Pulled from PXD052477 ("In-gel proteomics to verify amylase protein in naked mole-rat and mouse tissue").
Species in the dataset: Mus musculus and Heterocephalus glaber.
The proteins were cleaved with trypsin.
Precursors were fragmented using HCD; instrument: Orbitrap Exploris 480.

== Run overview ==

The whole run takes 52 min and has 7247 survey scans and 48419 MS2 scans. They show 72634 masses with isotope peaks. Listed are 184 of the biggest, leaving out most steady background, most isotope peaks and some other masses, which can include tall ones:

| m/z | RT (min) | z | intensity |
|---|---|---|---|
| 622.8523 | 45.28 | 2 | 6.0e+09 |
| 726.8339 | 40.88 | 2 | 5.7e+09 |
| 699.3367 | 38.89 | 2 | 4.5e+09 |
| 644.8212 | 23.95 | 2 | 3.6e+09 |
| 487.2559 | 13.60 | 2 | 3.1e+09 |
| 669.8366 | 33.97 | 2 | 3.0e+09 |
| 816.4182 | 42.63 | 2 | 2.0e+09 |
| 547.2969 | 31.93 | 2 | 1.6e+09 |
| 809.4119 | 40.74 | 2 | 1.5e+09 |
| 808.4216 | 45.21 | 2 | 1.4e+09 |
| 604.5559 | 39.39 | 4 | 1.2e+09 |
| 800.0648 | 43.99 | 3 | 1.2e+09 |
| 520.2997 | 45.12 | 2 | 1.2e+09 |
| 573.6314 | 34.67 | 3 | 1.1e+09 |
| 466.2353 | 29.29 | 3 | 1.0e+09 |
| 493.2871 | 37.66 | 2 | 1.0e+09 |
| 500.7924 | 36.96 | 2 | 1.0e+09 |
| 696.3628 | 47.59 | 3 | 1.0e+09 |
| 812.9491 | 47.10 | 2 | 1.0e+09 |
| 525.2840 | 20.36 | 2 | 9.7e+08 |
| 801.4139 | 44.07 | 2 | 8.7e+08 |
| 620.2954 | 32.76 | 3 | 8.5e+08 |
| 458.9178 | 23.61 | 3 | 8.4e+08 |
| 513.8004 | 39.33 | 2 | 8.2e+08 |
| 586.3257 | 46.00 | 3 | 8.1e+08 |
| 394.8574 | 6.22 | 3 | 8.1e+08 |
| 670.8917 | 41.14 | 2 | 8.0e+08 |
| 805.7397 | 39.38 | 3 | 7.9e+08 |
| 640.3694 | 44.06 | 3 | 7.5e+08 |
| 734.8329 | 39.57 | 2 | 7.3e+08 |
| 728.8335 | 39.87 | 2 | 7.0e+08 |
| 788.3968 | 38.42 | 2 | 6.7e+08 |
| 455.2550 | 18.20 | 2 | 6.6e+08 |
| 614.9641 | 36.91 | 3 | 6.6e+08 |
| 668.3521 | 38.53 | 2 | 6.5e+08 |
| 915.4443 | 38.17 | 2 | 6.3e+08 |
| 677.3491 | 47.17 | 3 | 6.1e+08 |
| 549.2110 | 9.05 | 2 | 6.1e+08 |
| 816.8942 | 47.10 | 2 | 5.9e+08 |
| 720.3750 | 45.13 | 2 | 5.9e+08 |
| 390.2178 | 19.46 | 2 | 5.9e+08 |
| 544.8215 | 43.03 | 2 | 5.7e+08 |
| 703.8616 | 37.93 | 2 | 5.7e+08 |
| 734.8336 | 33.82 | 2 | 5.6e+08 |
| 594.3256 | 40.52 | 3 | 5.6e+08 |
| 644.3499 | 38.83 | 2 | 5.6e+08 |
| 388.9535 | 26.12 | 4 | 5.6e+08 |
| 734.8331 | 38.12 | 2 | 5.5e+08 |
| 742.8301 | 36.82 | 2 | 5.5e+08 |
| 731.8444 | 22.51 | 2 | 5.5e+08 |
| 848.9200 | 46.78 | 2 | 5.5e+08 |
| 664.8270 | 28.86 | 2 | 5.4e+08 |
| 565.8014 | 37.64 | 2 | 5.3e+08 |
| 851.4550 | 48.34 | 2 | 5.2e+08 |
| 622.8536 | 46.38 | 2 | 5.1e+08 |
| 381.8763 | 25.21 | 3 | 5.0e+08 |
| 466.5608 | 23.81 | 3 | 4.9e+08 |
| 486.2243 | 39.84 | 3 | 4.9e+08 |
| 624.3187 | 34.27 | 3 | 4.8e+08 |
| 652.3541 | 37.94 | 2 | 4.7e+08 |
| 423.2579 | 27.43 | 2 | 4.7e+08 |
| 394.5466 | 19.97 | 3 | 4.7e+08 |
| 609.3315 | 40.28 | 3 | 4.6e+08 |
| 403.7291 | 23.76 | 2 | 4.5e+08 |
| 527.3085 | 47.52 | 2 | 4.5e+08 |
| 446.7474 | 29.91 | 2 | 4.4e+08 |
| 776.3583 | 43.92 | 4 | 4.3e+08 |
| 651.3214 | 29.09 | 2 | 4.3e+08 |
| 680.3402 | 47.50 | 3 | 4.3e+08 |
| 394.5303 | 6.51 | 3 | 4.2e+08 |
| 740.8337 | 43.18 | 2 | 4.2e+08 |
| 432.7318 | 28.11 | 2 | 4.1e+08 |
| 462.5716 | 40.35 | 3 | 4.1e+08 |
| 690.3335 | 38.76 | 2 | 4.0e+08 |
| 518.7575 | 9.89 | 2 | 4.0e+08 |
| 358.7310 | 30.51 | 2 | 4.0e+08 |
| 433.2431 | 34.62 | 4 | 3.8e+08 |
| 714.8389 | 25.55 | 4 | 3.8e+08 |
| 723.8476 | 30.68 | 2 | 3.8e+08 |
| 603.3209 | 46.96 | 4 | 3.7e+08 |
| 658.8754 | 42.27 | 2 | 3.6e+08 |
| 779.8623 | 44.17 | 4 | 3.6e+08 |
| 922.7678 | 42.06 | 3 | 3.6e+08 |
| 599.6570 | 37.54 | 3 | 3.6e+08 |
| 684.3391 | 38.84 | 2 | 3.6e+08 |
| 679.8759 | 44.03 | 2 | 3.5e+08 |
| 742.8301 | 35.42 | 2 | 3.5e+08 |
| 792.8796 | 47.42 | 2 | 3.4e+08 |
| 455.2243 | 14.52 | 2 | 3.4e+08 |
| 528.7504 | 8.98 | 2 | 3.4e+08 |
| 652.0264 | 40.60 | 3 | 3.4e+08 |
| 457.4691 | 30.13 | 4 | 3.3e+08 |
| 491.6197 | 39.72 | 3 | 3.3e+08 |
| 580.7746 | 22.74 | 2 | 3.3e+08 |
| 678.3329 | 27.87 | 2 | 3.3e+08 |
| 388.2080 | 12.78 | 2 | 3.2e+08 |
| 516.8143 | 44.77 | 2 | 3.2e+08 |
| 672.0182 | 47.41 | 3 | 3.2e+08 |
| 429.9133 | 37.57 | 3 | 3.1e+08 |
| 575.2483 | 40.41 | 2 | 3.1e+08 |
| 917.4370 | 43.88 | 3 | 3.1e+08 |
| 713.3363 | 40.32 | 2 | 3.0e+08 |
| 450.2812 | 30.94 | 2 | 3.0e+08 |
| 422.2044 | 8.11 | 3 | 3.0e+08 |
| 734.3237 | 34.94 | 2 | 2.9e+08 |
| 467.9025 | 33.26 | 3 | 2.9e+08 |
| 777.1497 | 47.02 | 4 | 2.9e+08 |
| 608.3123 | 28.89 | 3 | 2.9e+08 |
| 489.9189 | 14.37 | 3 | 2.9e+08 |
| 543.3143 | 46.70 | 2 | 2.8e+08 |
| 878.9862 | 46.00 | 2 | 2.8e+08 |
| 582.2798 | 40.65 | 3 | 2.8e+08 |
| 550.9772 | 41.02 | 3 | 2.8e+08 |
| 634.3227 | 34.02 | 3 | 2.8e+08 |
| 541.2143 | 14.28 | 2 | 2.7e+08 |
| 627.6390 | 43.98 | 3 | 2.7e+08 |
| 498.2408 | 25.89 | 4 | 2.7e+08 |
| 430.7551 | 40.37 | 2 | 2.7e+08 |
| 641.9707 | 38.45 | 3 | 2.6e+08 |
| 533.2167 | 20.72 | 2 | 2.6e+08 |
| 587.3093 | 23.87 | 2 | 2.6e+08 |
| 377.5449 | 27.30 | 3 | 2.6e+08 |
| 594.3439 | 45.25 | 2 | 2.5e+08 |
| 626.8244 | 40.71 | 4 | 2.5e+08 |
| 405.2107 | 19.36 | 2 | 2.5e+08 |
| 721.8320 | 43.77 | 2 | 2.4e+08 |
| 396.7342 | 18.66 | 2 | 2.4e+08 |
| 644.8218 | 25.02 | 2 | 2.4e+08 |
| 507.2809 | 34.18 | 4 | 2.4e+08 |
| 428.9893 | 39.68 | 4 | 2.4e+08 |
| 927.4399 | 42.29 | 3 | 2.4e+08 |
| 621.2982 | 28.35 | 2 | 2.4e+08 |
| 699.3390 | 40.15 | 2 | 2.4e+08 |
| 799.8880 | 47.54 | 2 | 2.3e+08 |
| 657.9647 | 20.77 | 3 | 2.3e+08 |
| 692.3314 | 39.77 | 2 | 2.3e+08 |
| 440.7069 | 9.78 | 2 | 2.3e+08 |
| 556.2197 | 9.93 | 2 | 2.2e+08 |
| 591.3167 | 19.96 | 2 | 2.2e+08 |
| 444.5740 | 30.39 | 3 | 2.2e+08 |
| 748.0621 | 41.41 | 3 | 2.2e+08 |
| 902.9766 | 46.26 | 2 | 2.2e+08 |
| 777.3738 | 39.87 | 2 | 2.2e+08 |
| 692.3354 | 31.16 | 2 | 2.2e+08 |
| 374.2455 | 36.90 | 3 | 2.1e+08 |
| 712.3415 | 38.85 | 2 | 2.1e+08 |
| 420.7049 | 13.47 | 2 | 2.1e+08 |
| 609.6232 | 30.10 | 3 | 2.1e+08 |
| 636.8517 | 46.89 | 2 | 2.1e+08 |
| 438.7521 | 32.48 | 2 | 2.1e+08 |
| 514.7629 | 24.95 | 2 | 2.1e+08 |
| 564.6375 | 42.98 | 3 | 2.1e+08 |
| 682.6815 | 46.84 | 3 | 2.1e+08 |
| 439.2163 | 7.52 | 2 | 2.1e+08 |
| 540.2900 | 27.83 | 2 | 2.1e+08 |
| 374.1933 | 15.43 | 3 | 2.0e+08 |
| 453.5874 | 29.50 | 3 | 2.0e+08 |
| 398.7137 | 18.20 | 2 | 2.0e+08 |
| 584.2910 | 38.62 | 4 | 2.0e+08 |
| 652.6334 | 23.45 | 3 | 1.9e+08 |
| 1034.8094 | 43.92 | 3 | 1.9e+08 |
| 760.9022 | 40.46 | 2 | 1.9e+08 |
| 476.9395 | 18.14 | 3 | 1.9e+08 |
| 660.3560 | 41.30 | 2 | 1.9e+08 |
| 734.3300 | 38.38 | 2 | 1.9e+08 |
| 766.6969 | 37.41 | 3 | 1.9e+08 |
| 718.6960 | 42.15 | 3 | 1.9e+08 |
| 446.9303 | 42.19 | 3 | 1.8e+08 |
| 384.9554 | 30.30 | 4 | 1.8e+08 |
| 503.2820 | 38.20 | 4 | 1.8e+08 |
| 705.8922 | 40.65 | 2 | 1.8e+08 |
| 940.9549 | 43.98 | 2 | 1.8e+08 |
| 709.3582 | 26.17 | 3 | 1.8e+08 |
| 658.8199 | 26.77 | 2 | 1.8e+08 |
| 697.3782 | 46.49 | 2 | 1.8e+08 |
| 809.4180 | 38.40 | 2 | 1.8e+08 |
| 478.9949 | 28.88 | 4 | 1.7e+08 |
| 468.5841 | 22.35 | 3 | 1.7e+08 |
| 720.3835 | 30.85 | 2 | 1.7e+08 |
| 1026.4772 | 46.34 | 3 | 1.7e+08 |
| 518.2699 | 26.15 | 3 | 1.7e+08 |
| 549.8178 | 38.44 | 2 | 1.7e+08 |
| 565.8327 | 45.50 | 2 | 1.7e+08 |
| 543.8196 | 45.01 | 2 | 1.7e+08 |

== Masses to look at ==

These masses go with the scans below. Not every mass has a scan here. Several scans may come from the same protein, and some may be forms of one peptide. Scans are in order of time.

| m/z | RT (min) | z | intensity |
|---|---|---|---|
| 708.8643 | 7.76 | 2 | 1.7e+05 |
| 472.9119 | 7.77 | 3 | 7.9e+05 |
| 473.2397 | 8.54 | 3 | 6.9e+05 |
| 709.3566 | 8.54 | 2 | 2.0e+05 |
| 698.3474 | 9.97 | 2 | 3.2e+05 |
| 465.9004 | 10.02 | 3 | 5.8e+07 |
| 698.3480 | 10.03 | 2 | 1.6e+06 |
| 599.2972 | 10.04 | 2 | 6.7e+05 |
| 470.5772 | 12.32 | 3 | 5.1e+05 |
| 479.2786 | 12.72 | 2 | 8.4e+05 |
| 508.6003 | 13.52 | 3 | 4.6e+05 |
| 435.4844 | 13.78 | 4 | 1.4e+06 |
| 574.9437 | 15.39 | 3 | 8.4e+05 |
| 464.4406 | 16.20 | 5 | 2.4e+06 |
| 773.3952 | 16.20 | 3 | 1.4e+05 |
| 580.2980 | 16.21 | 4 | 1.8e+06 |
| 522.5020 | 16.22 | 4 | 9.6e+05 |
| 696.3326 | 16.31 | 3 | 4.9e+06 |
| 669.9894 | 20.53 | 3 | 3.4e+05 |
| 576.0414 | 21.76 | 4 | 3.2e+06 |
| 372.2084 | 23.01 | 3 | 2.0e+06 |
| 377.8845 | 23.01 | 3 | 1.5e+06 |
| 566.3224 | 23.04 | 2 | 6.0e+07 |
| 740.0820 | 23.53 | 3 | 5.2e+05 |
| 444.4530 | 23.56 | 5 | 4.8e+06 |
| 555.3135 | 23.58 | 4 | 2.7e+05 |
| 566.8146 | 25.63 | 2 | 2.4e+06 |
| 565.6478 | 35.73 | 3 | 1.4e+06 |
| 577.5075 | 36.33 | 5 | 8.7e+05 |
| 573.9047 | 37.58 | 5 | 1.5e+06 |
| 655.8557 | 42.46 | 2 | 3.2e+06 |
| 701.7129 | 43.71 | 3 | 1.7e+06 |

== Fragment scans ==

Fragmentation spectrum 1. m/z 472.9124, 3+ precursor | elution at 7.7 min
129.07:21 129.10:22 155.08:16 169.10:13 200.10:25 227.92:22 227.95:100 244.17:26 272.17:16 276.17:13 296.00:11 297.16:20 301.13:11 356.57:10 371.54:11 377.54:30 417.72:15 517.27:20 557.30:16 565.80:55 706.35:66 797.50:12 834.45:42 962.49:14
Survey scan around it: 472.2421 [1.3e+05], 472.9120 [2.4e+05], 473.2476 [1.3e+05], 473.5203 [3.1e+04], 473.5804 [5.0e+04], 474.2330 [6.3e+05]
Sequence: GAASPAQKGTSNATR (confidence 99%)
From: Microtubule-associated protein tau (Mapt, P10637, Mus musculus)
Peaks accounted for:
129.07	b2
169.10	PA internal
200.10	b3
276.17	y2
297.16	PAQ internal
417.72	y8++
517.27	y10++
565.80	y11++
706.35	y7
834.45	y8
962.49	y9

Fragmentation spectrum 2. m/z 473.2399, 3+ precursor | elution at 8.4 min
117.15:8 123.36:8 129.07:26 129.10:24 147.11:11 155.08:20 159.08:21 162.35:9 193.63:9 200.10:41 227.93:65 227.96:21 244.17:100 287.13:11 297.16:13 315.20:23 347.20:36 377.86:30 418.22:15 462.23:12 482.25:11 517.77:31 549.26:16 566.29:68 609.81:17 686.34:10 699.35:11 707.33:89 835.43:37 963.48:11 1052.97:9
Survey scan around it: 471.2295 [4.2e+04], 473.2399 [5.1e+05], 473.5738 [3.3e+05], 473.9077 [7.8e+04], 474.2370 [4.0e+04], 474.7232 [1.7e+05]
Relative to scan 1, this peptide measures about 0.98 Da heavier. Recurring here: that scan's b2 and b3. Moved by the same mass, divided by the ion's charge: that scan's y7 to 707.33, y8 to 835.43, y8++ to 418.22, y9 to 963.48, y10++ to 517.77.
Sequence: GAASPAQKGTSN[Deamidated]ATR (confidence 99%)
From: Microtubule-associated protein tau (Mapt, P10637, Mus musculus)
Peaks accounted for:
129.07	b2
159.08	AS internal
200.10	b3
287.13	b4
347.20	y3
418.22	y8++
462.23	y4
482.25	y9++
517.77	y10++
549.26	y5
566.29	y11++
609.81	y12++
707.33	y7
835.43	y8
963.48	y9

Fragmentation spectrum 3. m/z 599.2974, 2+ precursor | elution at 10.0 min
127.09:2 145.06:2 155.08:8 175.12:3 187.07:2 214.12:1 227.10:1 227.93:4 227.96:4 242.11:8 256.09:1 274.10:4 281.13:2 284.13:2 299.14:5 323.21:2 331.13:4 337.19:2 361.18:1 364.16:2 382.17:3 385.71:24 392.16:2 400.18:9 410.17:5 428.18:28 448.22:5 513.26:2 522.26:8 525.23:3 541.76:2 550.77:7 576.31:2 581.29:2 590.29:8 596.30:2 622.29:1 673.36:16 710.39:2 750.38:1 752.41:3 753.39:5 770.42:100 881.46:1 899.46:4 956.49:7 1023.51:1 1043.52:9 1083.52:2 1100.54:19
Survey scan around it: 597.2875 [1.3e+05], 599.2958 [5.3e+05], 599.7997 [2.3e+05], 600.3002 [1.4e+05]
Sequence: PGSGEPPKSGER (confidence 99%)
From: Microtubule-associated protein tau (Mapt, P10637, Mus musculus)
Peaks accounted for:
127.09	a2
145.06	GS internal
155.08	b2
175.12	y1
187.07	GE internal
214.12	a3
227.10	EP internal
242.11	b3
256.09	SGE-H2O internal
274.10	SGE internal
281.13	b4-H2O
284.13	GEP internal
299.14	b4
323.21	PPK internal
331.13	GSGE internal
337.19	y6++
361.18	y3
385.71	y7++
400.18	a5
410.17	b5-H2O
428.18	b5
448.22	y4
513.26	y10-H2O++
522.26	y10++
525.23	b6
541.76	y11-H2O++
550.77	y11++
576.31	y5
590.29	parent-H2O++
596.30	PPKSGE internal
673.36	y6
750.38	b8
752.41	y7-H2O
753.39	y7-NH3
770.42	y7
899.46	y8
956.49	y9
1043.52	y10
1083.52	y11-NH3
1100.54	y11

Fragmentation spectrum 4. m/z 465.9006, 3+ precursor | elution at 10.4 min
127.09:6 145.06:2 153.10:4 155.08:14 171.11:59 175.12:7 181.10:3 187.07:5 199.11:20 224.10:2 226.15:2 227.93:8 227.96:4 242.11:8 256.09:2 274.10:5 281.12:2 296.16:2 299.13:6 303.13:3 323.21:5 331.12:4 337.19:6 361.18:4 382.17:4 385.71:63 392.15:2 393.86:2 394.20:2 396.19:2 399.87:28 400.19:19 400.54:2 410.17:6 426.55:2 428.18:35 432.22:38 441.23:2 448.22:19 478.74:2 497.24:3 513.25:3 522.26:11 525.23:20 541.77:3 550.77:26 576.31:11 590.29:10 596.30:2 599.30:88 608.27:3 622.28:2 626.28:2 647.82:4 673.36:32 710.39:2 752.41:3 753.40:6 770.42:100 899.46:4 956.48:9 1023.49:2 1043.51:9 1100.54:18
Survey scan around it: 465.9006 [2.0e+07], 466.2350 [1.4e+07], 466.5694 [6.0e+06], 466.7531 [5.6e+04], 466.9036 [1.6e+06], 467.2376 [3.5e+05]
Relative to scan 3, this peptide measures about 198.10 Da heavier. The two peak together, so the shorter may have broken off the longer in the ion source. Recurring here: that scan's y7, y7++, y8, y9, y10, y10++, y11 and y11++. Moved by the same mass: that scan's b4 to 497.24 (b6 here), b5 to 626.28 (b7 here).
Sequence: TPPGSGEPPKSGER (confidence 99%)
From: Microtubule-associated protein tau (Mapt, P10637, Mus musculus)
Peaks accounted for:
127.09	PG-CO internal
145.06	GS internal
155.08	PG internal
171.11	a2
175.12	y1
181.10	y3++
187.07	GE internal
199.11	b2
224.10	PGS-H2O internal
226.15	PK internal
242.11	PGS internal
256.09	SGE-H2O internal
274.10	SGE internal
296.16	b3
299.13	PGSG internal
323.21	PPK internal
331.12	GSGE internal
337.19	y6++
361.18	y3
385.71	y7++
396.19	PPGSG internal
399.87	y12+++
428.18	PGSGE internal
432.22	y13+++
441.23	y8-H2O++
448.22	y4
478.74	y9++
497.24	b6
513.25	y10-H2O++
522.26	y10++
525.23	PPGSGE internal
541.77	y11-H2O++
550.77	y11++
576.31	y5
590.29	y12-H2O++
596.30	PPKSGE internal
599.30	y12++
608.27	b7-H2O
626.28	b7
647.82	y13++
673.36	y6
752.41	y7-H2O
753.40	y7-NH3
770.42	y7
899.46	y8
956.48	y9
1043.51	y10
1100.54	y11

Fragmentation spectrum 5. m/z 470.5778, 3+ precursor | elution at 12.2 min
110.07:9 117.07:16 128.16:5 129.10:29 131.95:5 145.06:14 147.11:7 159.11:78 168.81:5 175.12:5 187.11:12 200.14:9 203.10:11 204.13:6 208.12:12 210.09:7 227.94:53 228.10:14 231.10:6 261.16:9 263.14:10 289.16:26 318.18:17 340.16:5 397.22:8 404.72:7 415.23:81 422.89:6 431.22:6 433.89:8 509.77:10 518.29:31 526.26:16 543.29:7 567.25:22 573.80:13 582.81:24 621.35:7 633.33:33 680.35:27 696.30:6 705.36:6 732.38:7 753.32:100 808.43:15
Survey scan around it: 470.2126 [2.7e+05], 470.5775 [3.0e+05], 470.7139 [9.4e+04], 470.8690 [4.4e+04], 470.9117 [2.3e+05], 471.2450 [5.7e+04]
Sequence: GSTENLKHQPGGGK (confidence 99%)
From: Microtubule-associated protein tau (Mapt, P10637, Mus musculus)
Peaks accounted for:
110.07	Imm-H
117.07	a2
129.10	y1-H2O
145.06	b2
147.11	y1
187.11	y2-NH3
203.10	TE-CO internal
204.13	y2
208.12	y5++
228.10	b3-H2O
231.10	TE internal
261.16	y3
318.18	y4
404.72	y8++
415.23	y5
509.77	y10-NH3++
518.29	y10++
526.26	y6-NH3
543.29	y6
573.80	y11-H2O++
582.81	y11++
633.33	y12++
680.35	y7
705.36	parent++
808.43	y8

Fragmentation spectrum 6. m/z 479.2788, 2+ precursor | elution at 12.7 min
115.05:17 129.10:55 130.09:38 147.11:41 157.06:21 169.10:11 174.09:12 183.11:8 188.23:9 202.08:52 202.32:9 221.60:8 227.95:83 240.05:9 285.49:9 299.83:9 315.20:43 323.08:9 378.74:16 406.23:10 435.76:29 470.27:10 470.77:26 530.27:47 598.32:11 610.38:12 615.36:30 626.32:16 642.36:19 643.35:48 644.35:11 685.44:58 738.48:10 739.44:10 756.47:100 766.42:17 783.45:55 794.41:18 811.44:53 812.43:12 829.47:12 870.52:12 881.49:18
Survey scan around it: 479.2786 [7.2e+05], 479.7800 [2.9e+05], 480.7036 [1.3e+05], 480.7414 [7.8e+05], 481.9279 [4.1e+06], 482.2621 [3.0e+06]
Sequence: SNATRIPAK (confidence 99%)
From: Microtubule-associated protein tau (Mapt, P10637, Mus musculus)
Peaks accounted for:
129.10	y1-H2O
130.09	y1-NH3
147.11	y1
169.10	PA internal
174.09	a2
202.08	b2
315.20	y3
378.74	y7++
406.23	b8++
435.76	y8++
470.27	parent-H2O++
470.77	parent-NH3++
530.27	b5
615.36	a6
626.32	b6-NH3
643.35	b6
685.44	y6
739.44	y7-NH3
756.47	y7
783.45	a8
794.41	b8-NH3
811.44	b8
870.52	y8

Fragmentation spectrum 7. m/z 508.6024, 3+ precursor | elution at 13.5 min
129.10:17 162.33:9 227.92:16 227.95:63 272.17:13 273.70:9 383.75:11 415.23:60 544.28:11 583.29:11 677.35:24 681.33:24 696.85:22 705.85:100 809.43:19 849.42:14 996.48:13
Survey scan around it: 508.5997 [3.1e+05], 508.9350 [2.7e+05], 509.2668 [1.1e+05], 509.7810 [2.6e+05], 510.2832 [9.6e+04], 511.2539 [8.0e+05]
Sequence: IGSTENLKHQ[Deamidated]PGGGK (confidence 90%)
From: Microtubule-associated protein tau (Mapt, P10637, Mus musculus)
Peaks accounted for:
129.10	y1-H2O
415.23	y5
544.28	y6
583.29	y11++
677.35	y13++
681.33	y7
696.85	y14-H2O++
705.85	y14++
809.43	y8

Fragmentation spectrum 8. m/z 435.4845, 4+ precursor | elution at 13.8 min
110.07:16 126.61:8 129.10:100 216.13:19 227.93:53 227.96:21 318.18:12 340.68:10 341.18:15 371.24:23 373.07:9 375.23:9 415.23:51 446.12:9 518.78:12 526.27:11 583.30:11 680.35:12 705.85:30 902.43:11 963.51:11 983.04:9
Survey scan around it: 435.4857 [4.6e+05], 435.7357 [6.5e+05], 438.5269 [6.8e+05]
Against scan 7, this peptide measures about 215.12 Da heavier. The peaks in common include that scan's y5, y11++ and y14++.
Sequence: SKIGSTEN[Deamidated]LKHQPGGGK (confidence 85%); alternatively something unlisted (confidence 15%)
From: Microtubule-associated protein tau (Mapt, P10637, Mus musculus)
Peaks accounted for:
110.07	Imm-H
129.10	y1-H2O
216.13	b2
318.18	y4
415.23	y5
518.78	y10++
526.27	y6-NH3
583.30	y11++
680.35	y7
705.85	y14++

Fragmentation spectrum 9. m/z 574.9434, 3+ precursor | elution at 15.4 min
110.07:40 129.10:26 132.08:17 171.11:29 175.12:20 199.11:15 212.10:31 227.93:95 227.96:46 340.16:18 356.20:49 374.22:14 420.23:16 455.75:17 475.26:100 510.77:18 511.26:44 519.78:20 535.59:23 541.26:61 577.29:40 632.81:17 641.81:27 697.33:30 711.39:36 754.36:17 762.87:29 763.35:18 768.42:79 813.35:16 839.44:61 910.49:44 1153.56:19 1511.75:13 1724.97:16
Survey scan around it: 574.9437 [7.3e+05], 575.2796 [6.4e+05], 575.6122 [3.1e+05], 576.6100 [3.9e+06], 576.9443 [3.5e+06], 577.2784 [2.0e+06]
Sequence: TPNQEDQAAGHVTQAR (confidence 99%)
From: a variant or close relative of Microtubule-associated protein tau (Mapt, P10637, Mus musculus)
Peaks accounted for:
110.07	Imm-H
171.11	a2
175.12	y1
199.11	b2
212.10	PN internal
356.20	y6++
374.22	y3
420.23	y8++
455.75	y9++
475.26	y4
510.77	y10-H2O++
511.26	y10-NH3++
519.78	y10++
541.26	y15+++
577.29	y11++
632.81	y12-H2O++
641.81	y12++
697.33	y13-NH3++
711.39	y6
754.36	y14-NH3++
762.87	y14++
768.42	y7
839.44	y8
910.49	y9
1153.56	y11

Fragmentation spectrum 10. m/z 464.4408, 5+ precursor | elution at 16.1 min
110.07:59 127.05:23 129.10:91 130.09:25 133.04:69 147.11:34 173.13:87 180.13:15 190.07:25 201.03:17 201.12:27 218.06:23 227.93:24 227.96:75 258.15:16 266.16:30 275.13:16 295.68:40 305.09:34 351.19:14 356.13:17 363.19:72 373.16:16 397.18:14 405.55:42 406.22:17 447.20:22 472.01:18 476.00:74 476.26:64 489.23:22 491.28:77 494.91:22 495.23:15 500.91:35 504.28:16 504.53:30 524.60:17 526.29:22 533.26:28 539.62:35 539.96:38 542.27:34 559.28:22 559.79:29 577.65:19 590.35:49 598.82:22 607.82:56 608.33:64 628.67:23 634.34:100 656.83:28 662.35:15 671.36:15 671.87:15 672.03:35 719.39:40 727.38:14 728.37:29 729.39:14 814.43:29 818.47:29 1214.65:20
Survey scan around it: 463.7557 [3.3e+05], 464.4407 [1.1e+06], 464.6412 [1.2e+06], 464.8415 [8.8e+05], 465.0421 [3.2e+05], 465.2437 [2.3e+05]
Sequence: C[Carbamidomethyl]GSLGNIHHKPGGGQVEVKSEK (confidence 99%)
From: Microtubule-associated protein tau (Mapt, P10637, Mus musculus)
Peaks accounted for:
110.07	Imm-H
129.10	y1-H2O
130.09	y1-NH3
133.04	a1
147.11	y1
173.13	SL-CO internal
190.07	a2
201.12	SL internal
218.06	b2
258.15	y2-H2O
266.16	HK internal
275.13	HH internal
295.68	y5++
305.09	b3
351.19	y6-H2O++
363.19	y3
397.18	PGGGQ internal
405.55	y12+++
491.28	y4
500.91	b15+++
539.62	y15+++
539.96	y15+++ isotope
590.35	y5
598.82	y12-H2O++
607.82	y12++
608.33	y12++ isotope
634.34	y18+++
671.87	y13++
672.03	y19+++
719.39	y6
818.47	y7
1214.65	y12

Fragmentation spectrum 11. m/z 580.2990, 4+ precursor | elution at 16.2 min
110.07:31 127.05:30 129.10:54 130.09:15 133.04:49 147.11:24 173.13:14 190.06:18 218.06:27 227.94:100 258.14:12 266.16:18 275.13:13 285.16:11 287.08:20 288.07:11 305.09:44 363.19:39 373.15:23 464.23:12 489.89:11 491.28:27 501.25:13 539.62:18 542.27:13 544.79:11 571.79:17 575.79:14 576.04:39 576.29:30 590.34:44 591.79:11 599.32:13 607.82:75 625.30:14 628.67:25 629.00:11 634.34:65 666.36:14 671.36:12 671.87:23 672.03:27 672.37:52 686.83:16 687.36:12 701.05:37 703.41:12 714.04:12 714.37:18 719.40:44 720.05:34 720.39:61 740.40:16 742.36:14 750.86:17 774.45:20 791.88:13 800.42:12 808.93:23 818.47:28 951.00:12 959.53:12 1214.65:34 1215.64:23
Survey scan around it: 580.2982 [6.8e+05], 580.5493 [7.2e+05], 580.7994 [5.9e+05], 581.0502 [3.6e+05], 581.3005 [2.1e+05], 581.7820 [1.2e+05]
Same neutral mass as scan 10, in a different charge state and at about the same time. Shared peaks include scan 10's y4, y6, y7, y12++, y13++, y15+++, y18+++ and y19+++.
Sequence: C[Carbamidomethyl]GSLGNIHHKPGGGQVEVKSEK (confidence 99%)
From: Microtubule-associated protein tau (Mapt, P10637, Mus musculus)
Peaks accounted for:
110.07	Imm-H
129.10	y1-H2O
130.09	y1-NH3
133.04	a1
147.11	y1
190.06	a2
218.06	b2
266.16	HK internal
275.13	HH internal
285.16	LGN internal
287.08	b3-H2O
305.09	b3
363.19	y3
491.28	y4
539.62	y15+++
575.79	parent-H2O++++
576.04	parent-NH3++++
576.29	parent-NH3++++ isotope
607.82	y12++
634.34	y18+++
671.87	y13++
672.03	y19+++
672.37	y19+++ isotope
686.83	b14++
701.05	y20+++
719.40	y6
720.05	y21+++
720.39	y21+++ isotope
740.40	y14++
750.86	b15++
791.88	b16-NH3++
800.42	y15-NH3++
808.93	y15++
818.47	y7
951.00	y18++

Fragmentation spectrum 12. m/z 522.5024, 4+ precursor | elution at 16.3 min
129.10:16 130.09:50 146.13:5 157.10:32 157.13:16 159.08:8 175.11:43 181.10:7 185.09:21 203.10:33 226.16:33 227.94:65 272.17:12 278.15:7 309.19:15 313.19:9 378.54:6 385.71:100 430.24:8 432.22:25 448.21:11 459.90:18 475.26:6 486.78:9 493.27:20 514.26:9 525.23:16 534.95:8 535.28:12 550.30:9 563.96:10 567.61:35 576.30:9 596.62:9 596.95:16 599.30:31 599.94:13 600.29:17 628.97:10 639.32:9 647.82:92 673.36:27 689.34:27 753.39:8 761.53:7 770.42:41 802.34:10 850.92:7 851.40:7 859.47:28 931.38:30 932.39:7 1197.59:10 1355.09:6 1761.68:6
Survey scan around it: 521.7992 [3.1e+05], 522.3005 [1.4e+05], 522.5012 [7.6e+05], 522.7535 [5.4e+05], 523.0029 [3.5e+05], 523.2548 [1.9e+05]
Against scan 4, this peptide measures about 691.30 Da heavier. The peaks in common include scan 4's y4, y5, y6, y7, y7++, y12++, y13++ and y13+++.
Sequence: TTPSPKT[Phospho]PPGSGEPPKSGER (confidence 95%)
From: Microtubule-associated protein tau (Mapt, P10637, Mus musculus)
Peaks accounted for:
175.11	a2
181.10	y3++
185.09	b2-H2O
203.10	b2
226.16	PK internal
313.19	SPK internal
385.71	y7++
432.22	y13+++
448.21	y4
567.61	y16+++
576.30	y5
596.62	y17+++
596.95	y17+++ isotope
599.30	y12++
628.97	y18+++
639.32	y13-NH3++
647.82	y13++
673.36	y6
689.34	y14-H3PO4++
753.39	y7-NH3
770.42	y7
850.92	y16++
1197.59	y12

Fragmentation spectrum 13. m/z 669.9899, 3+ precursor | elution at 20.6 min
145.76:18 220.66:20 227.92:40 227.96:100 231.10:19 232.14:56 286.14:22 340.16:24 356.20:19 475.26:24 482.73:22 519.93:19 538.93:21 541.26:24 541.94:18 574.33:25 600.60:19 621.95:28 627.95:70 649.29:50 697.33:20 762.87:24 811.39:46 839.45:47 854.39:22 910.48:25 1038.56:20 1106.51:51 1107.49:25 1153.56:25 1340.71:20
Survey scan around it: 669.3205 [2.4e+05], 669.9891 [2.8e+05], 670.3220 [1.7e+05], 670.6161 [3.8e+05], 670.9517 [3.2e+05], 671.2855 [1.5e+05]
Relative to scan 9, the neutral mass is about 285.14 Da heavier. Shared peaks include that scan's y4, y6++, y8, y9, y11 and y14++.
Sequence: IGDTPNQEDQAAGHVTQAR (confidence 99%)
From: a variant or close relative of Microtubule-associated protein tau (Mapt, P10637, Mus musculus)
Peaks accounted for:
286.14	b3
340.16	PNQ internal
356.20	y6++
475.26	y4
574.33	y5
697.33	y13-NH3++
762.87	y14++
811.39	y15++
839.45	y8
910.48	y9
1038.56	y10
1153.56	y11

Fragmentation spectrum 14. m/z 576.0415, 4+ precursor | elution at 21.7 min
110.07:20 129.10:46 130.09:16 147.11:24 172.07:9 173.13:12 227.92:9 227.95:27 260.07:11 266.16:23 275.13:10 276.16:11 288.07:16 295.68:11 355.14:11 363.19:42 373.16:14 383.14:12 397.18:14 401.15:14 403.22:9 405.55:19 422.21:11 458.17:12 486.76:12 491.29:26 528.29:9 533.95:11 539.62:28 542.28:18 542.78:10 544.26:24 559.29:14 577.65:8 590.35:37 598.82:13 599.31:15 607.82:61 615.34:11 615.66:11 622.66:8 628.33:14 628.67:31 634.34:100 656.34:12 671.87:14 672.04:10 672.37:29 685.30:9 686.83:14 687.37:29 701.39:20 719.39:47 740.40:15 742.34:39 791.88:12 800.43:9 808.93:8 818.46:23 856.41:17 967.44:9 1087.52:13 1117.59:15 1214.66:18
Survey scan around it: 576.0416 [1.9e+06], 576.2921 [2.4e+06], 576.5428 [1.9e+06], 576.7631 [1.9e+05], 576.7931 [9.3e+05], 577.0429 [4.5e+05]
Compared with scan 11, the neutral mass is about 17.03 Da lighter. Recurring here: that scan's y7, y12++, y13++, y14++, y15++, y15+++, y18+++ and y19+++. Moved by the same mass, divided by the ion's charge: that scan's b3 to 288.07, b15++ to 742.34.
Sequence: C[Pyro-carbamidomethyl]GSLGNIHHKPGGGQVEVKSEK (confidence 70%); alternatively something unlisted (confidence 30%)
From: Microtubule-associated protein tau (Mapt, P10637, Mus musculus), if the peptide is right
Peaks accounted for:
110.07	Imm-H
129.10	y1-H2O
130.09	y1-NH3
147.11	y1
172.07	GN internal
260.07	a3
266.16	HK internal
275.13	HH internal
276.16	y2
288.07	b3
295.68	y5++
363.19	y3
373.16	a4
383.14	b4-H2O
397.18	PGGGQ internal
401.15	b4
405.55	y12+++
422.21	GNIH internal
458.17	b5
491.29	y4
539.62	y15+++
544.26	b10++
590.35	y5
598.82	y12-H2O++
599.31	y12-NH3++
607.82	y12++
615.34	y17+++
634.34	y18+++
671.87	y13++
672.04	y19+++
685.30	b7
701.39	y6-H2O
719.39	y6
740.40	y14++
742.34	b15++
791.88	b16++
800.43	y15-NH3++
808.93	y15++
818.46	y7
856.41	b17++
1087.52	b10
1117.59	y11
1214.66	y12

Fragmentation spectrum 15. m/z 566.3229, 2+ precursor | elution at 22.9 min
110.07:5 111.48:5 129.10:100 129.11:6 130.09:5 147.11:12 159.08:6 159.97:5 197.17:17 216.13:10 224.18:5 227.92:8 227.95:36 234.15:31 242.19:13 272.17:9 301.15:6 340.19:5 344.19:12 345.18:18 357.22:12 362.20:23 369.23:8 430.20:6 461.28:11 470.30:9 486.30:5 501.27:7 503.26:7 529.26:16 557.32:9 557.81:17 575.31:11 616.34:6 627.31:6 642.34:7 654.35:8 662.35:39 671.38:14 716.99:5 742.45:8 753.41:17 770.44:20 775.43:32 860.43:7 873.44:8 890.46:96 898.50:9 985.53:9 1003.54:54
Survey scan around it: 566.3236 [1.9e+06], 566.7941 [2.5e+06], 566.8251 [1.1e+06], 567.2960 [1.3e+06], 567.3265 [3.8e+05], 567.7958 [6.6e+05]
Sequence: KLDLSNVQSK (confidence 99%)
From: Microtubule-associated protein tau (Mapt, P10637, Mus musculus)
Peaks accounted for:
129.10	y1-H2O
130.09	y1-NH3
147.11	y1
216.13	y2-H2O
224.18	b2-H2O
234.15	y2
242.19	b2
301.15	SNV internal
340.19	b3-NH3
344.19	y3-H2O
345.18	y3-NH3
357.22	b3
362.20	y3
430.20	DLSN internal
461.28	y4
470.30	b4
557.32	parent-H2O++
557.81	parent-NH3++
575.31	y5
654.35	b6-NH3
662.35	y6
671.38	b6
742.45	a7
770.44	b7
775.43	y7
890.46	y8
898.50	b8
985.53	b9
1003.54	y9

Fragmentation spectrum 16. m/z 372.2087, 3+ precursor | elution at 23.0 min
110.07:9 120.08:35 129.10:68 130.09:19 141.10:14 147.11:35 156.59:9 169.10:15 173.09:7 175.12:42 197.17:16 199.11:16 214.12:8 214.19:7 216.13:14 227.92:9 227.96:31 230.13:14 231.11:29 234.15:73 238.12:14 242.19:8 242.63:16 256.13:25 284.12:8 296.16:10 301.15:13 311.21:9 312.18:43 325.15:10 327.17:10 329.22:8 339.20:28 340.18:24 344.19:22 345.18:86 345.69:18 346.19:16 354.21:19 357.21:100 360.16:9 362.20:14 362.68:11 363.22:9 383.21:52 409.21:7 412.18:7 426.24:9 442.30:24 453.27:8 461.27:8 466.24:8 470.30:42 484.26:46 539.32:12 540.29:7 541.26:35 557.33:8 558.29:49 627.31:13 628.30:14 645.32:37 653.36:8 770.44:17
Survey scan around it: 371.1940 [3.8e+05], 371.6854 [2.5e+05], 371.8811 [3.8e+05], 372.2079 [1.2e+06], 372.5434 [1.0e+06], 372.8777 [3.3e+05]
Relative to scan 15, this peptide measures about 17.03 Da lighter. The peaks in common include that scan's b2, b3, b4, y1, y2, y3 and y4. Moved by the same mass: scan 15's y5 to 558.29, y6 to 645.32.
Sequence: KLDLSN[Ammonia-loss]VQSK (confidence 55%); alternatively KLDLSNVQ[Ammonia-loss]SK (confidence 15%); alternatively something unlisted (confidence 30%)
From: Microtubule-associated protein tau (Mapt, P10637, Mus musculus), if the peptide is right
Peaks accounted for (first sequence):
129.10	y1-H2O
130.09	y1-NH3
147.11	y1
173.09	y3-NH3++
214.19	a2
216.13	y2-H2O
234.15	y2
242.19	b2
284.12	SN[Ammonia-loss]V internal
325.15	N[Ammonia-loss]VQ internal
329.22	a3
339.20	b3-H2O
340.18	b3-NH3
344.19	y3-H2O
345.18	y3-NH3
357.21	b3
362.20	y3
412.18	SN[Ammonia-loss]VQ internal
442.30	a4
453.27	b4-NH3
461.27	y4
470.30	b4
539.32	b5-H2O
541.26	y5-NH3
557.33	b5
558.29	y5
627.31	y6-H2O
628.30	y6-NH3
645.32	y6

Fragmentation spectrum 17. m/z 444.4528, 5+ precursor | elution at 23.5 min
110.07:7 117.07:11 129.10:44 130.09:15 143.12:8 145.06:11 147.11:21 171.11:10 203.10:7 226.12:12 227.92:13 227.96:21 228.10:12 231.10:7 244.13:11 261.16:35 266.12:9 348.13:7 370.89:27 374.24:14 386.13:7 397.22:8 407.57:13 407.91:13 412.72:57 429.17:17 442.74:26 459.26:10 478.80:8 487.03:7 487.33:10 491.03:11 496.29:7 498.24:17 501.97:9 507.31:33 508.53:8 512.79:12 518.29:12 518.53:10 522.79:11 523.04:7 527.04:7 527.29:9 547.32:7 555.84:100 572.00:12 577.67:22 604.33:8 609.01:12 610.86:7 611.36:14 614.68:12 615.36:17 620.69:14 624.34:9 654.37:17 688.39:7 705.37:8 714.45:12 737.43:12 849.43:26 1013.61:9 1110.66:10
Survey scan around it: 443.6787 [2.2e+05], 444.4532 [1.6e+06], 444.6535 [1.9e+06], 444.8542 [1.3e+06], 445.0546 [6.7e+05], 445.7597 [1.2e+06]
Sequence: IGSTENLKHQPGGGKVQIINK (confidence 99%)
From: Microtubule-associated protein tau (Mapt, P10637, Mus musculus)
Peaks accounted for:
110.07	Imm-H
117.07	GS-CO internal
129.10	y1-H2O
130.09	y1-NH3
143.12	a2
145.06	GS internal
147.11	y1
171.11	b2
203.10	TE-CO internal
226.12	QP internal
231.10	TE internal
244.13	y2-NH3
261.16	y2
266.12	HQ internal
370.89	y11+++
374.24	y3
397.22	PGGGK internal
459.26	y13+++
478.80	y9++
487.33	y4
496.29	PGGGKV internal
501.97	y14+++
507.31	y10++
547.32	y11-NH3++
555.84	y11++
577.67	y16+++
611.36	y12-NH3++
620.69	y17+++
654.37	y18+++
688.39	y13++
714.45	y6
1013.61	y10
1110.66	y11

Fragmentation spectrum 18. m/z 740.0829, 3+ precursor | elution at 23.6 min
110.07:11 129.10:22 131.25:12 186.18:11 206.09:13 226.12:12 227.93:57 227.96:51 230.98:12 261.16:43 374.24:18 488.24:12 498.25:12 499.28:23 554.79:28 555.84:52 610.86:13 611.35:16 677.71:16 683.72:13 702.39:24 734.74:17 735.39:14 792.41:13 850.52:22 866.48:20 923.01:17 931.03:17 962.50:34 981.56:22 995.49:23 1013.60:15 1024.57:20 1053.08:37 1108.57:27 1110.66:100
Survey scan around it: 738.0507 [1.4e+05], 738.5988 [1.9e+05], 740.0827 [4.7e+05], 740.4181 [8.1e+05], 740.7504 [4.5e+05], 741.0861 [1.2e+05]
The same neutral mass as scan 17, at another charge and at about the same time. Recurring here: that scan's y2, y3, y10, y11 and y11++.
Sequence: IGSTENLKHQPGGGKVQIINK (confidence 90%)
From: Microtubule-associated protein tau (Mapt, P10637, Mus musculus)
Peaks accounted for:
110.07	Imm-H
129.10	y1-H2O
226.12	QP internal
261.16	y2
374.24	y3
488.24	b5
554.79	b10++
555.84	y11++
611.35	y12-NH3++
702.39	y20+++
923.01	b18++
962.50	b9-H2O
1013.60	y10
1024.57	y19++
1053.08	y20++
1108.57	b10
1110.66	y11

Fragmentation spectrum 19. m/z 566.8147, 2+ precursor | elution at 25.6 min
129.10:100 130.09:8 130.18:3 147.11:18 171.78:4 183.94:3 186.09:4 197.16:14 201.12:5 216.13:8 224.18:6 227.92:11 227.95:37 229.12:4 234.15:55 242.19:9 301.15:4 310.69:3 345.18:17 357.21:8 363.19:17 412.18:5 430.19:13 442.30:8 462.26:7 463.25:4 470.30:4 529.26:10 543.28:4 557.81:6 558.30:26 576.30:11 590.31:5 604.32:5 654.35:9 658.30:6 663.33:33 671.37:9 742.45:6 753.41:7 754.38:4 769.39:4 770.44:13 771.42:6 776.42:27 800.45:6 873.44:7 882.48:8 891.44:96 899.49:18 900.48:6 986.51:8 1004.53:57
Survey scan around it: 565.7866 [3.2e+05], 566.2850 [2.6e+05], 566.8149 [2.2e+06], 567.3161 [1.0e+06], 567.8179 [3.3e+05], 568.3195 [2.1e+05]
Against scan 15, the neutral mass is about 0.98 Da heavier. Shared peaks include that scan's b2, b3, b4, b6, b7, y1 and y2. Moved by the same mass: that scan's b8 to 899.49, b9 to 986.51, y3 to 363.19, y4 to 462.26, y5 to 576.30.
Sequence: KLDLSNVQ[Deamidated]SK (confidence 99%)
From: Microtubule-associated protein tau (Mapt, P10637, Mus musculus)
Peaks accounted for:
129.10	y1-H2O
130.09	y1-NH3
147.11	y1
201.12	LS internal
216.13	y2-H2O
224.18	b2-H2O
229.12	LD internal
234.15	y2
242.19	b2
301.15	SNV internal
345.18	y3-H2O
357.21	b3
363.19	y3
430.19	DLSN internal
442.30	a4
462.26	y4
470.30	b4
557.81	parent-H2O++
558.30	parent-NH3++
576.30	y5
654.35	b6-NH3
663.33	y6
671.37	b6
742.45	a7
753.41	b7-NH3
770.44	b7
776.42	y7
873.44	y8-H2O
891.44	y8
899.49	b8
986.51	b9
1004.53	y9

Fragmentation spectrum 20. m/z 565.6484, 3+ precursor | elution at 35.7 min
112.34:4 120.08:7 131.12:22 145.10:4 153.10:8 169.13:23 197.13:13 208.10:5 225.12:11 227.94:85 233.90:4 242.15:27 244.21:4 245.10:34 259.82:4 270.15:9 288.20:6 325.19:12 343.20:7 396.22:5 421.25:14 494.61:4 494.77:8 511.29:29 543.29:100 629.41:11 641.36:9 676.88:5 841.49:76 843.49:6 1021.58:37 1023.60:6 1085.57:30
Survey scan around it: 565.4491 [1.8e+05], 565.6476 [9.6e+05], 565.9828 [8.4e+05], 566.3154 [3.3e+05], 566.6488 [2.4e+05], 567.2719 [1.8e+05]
Sequence: LQTAPVPM[Oxidation]PDLKNVR (confidence 99%)
From: Microtubule-associated protein tau (Mapt, P10637, Mus musculus)
Peaks accounted for:
169.13	PV-CO internal
197.13	PV internal
225.12	b2-NH3
242.15	b2
245.10	PM[Oxidation] internal
270.15	TAP internal
325.19	b3-H2O
343.20	b3
396.22	b4-H2O
421.25	y7++
494.77	y8++
511.29	b5
543.29	y9++
629.41	y5
641.36	y11++
676.88	y12++
841.49	y7
1021.58	y9-CH4SO
1085.57	y9

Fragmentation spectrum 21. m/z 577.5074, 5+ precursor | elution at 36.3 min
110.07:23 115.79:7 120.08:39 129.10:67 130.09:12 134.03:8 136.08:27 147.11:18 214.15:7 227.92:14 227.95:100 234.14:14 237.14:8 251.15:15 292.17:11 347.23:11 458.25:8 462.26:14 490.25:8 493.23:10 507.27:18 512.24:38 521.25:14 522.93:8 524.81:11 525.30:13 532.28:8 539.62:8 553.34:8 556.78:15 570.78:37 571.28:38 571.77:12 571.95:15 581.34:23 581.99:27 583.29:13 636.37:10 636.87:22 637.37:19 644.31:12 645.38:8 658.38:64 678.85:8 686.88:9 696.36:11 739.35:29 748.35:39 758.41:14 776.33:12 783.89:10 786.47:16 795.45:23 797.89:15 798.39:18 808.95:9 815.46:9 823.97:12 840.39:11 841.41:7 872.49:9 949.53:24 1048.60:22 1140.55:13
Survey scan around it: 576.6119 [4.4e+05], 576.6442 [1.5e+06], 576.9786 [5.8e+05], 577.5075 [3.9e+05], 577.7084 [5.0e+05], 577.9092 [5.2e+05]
Sequence: C[Carbamidomethyl]GSKDN[Deamidated]IKHVPGGGSVQIVYKPVDLSK (confidence 90%)
From: Microtubule-associated protein tau (Mapt, P10637, Mus musculus)
Peaks accounted for:
110.07	Imm-H
129.10	y1-H2O
130.09	y1-NH3
136.08	Imm-Y
147.11	y1
234.14	y2
237.14	HV internal
292.17	YK internal
347.23	y3
462.26	y4
512.24	b9-H2O++
521.25	b9++
524.81	y9++
570.78	b10++
571.28	b10++ isotope
581.34	y10++
581.99	y17+++
636.37	y11-H2O++
636.87	y11-NH3++
645.38	y11++
658.38	y6
739.35	b15-H2O++
748.35	b15++
758.41	y14-NH3++
776.33	b7
786.47	y7
795.45	y15++
797.89	b16++
798.39	b16++ isotope
815.46	y16-NH3++
823.97	y16++
872.49	y17++
949.53	y8
1048.60	y9
1140.55	b10

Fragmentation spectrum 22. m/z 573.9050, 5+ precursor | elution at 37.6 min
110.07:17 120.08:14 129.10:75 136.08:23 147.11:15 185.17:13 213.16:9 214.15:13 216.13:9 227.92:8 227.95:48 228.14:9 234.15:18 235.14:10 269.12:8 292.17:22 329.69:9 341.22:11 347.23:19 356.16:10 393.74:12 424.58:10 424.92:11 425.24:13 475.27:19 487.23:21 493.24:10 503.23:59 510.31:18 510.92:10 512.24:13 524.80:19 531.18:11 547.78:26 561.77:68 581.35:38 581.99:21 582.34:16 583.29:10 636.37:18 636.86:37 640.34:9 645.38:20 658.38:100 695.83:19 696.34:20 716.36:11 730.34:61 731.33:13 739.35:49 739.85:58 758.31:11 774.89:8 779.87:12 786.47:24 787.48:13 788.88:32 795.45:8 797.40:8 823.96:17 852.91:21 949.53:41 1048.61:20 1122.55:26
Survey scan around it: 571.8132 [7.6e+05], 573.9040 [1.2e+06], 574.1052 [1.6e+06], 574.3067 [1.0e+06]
Compared with scan 21, the neutral mass is about 18.01 Da lighter. Shared peaks include that scan's y8, y9, y9++, y10++, y11++, y15++, y16++ and y17+++. Moved by the same mass, divided by the ion's charge: that scan's b7 to 758.31, b9++ to 512.24, b10 to 1122.55, b10++ to 561.77, b15++ to 739.35.
Sequence: C[Pyro-carbamidomethyl]GSKDNIKHVPGGGSVQIVYKPVDLSK (confidence 70%); alternatively something unlisted (confidence 30%)
From: Microtubule-associated protein tau (Mapt, P10637, Mus musculus), if the peptide is right
Peaks accounted for:
110.07	Imm-H
129.10	y1-H2O
136.08	Imm-Y
147.11	y1
185.17	IV-CO internal
213.16	IV internal
216.13	y2-H2O
228.14	NI internal
234.15	y2
269.12	PGGG internal
292.17	YK internal
329.69	y6++
347.23	y3
356.16	PGGGS internal
393.74	y7++
425.24	PVDL internal
475.27	y8++
493.24	b15+++
503.23	b9-H2O++
512.24	b9++
524.80	y9++
531.18	b5
561.77	b10++
581.35	y10++
581.99	y17+++
636.37	y11-H2O++
636.86	y11-NH3++
645.38	y11++
658.38	y6
695.83	b14++
730.34	b15-H2O++
739.35	b15++
739.85	b15++ isotope
758.31	b7
779.87	b16-H2O++
786.47	y7
788.88	b16++
795.45	y15++
823.96	y16++
852.91	b17++
949.53	y8
1048.61	y9
1122.55	b10

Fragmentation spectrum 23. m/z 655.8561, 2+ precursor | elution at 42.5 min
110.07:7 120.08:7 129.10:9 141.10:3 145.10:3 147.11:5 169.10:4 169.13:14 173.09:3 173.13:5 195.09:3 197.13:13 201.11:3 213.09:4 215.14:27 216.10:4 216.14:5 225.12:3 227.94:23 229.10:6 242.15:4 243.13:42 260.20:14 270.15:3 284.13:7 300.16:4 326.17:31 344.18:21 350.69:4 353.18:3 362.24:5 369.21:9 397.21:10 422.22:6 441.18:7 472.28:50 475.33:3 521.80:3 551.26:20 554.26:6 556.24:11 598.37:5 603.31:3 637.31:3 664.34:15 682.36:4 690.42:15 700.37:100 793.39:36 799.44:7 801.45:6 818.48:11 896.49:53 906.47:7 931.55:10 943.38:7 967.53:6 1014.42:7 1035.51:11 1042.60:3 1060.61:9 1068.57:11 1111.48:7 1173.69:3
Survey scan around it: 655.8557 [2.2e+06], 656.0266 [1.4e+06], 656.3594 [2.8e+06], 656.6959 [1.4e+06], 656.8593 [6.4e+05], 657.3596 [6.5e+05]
Sequence: LQ[Deamidated]TAPVPMPDLK (confidence 99%)
From: Microtubule-associated protein tau (Mapt, P10637, Mus musculus)
Peaks accounted for:
129.10	y1-H2O
141.10	AP-CO internal
145.10	TA-CO internal
147.11	y1
169.10	AP internal
169.13	PV-CO internal
173.09	TA internal
197.13	PV internal
201.11	PM-CO internal
213.09	PD internal
215.14	a2
225.12	b2-H2O
229.10	PM internal
243.13	b2
260.20	y2
270.15	TAP internal
326.17	b3-H2O
344.18	b3
350.69	y6++
369.21	TAPV internal
397.21	b4-H2O
441.18	PMPD internal
472.28	y4
554.26	PMPDL internal
682.36	y6-H2O
700.37	y6
799.44	y7
896.49	y8
967.53	y9

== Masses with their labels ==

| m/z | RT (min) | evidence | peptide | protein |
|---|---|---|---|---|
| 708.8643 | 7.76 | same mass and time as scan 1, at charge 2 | GAASPAQKGTSNATR | Mapt |
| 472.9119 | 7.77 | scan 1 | GAASPAQKGTSNATR | Mapt |
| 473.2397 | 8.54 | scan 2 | GAASPAQKGTSN[Deamidated]ATR | Mapt |
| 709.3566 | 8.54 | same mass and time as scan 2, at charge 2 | GAASPAQKGTSN[Deamidated]ATR | Mapt |
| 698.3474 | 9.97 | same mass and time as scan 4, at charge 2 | TPPGSGEPPKSGER | Mapt |
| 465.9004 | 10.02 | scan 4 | TPPGSGEPPKSGER | Mapt |
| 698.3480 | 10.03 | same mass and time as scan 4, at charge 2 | TPPGSGEPPKSGER | Mapt |
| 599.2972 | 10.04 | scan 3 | PGSGEPPKSGER | Mapt |
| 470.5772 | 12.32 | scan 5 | GSTENLKHQPGGGK | Mapt |
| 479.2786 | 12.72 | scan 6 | SNATRIPAK | Mapt |
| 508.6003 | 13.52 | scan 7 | IGSTENLKHQ[Deamidated]PGGGK | Mapt |
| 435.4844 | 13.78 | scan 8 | SKIGSTEN[Deamidated]LKHQPGGGK | Mapt |
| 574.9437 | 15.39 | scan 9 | TPNQEDQAAGHVTQAR | a variant or close relative of Mapt |
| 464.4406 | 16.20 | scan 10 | C[Carbamidomethyl]GSLGNIHHKPGGGQVEVKSEK | Mapt |
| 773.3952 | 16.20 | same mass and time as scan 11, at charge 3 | C[Carbamidomethyl]GSLGNIHHKPGGGQVEVKSEK | Mapt |
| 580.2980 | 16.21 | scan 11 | C[Carbamidomethyl]GSLGNIHHKPGGGQVEVKSEK | Mapt |
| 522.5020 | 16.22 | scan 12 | TTPSPKT[Phospho]PPGSGEPPKSGER | Mapt |
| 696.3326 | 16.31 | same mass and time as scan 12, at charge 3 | TTPSPKT[Phospho]PPGSGEPPKSGER | Mapt |
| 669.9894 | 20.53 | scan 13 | IGDTPNQEDQAAGHVTQAR | a variant or close relative of Mapt |
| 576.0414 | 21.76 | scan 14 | C[Pyro-carbamidomethyl]GSLGNIHHKPGGGQVEVKSEK (uncertain) | Mapt, if the peptide is right |
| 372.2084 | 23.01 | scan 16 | KLDLSN[Ammonia-loss]VQSK (uncertain) | Mapt, if the peptide is right |
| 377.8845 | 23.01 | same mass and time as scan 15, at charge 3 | KLDLSNVQSK | Mapt |
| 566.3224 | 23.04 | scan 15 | KLDLSNVQSK | Mapt |
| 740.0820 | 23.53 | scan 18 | IGSTENLKHQPGGGKVQIINK | Mapt |
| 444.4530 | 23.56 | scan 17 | IGSTENLKHQPGGGKVQIINK | Mapt |
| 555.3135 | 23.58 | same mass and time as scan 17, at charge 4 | IGSTENLKHQPGGGKVQIINK | Mapt |
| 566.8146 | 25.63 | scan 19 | KLDLSNVQ[Deamidated]SK | Mapt |
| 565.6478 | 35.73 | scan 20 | LQTAPVPM[Oxidation]PDLKNVR | Mapt |
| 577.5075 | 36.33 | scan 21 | C[Carbamidomethyl]GSKDN[Deamidated]IKHVPGGGSVQIVYKPVDLSK | Mapt |
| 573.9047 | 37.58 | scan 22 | C[Pyro-carbamidomethyl]GSKDNIKHVPGGGSVQIVYKPVDLSK (uncertain) | Mapt, if the peptide is right |
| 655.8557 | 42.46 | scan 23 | LQ[Deamidated]TAPVPMPDLK | Mapt |
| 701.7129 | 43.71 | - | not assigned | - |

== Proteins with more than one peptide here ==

- Scans 1, 2, 3, 4, 5, 6, 7, 8, 9, 10, 11, 12, 13, 15, 17, 18, 19, 20, 21 and 23: 16 peptides of Microtubule-associated protein tau (Mapt, P10637, Mus musculus) or of its close relatives. Scans 14, 16 and 22 may belong here too.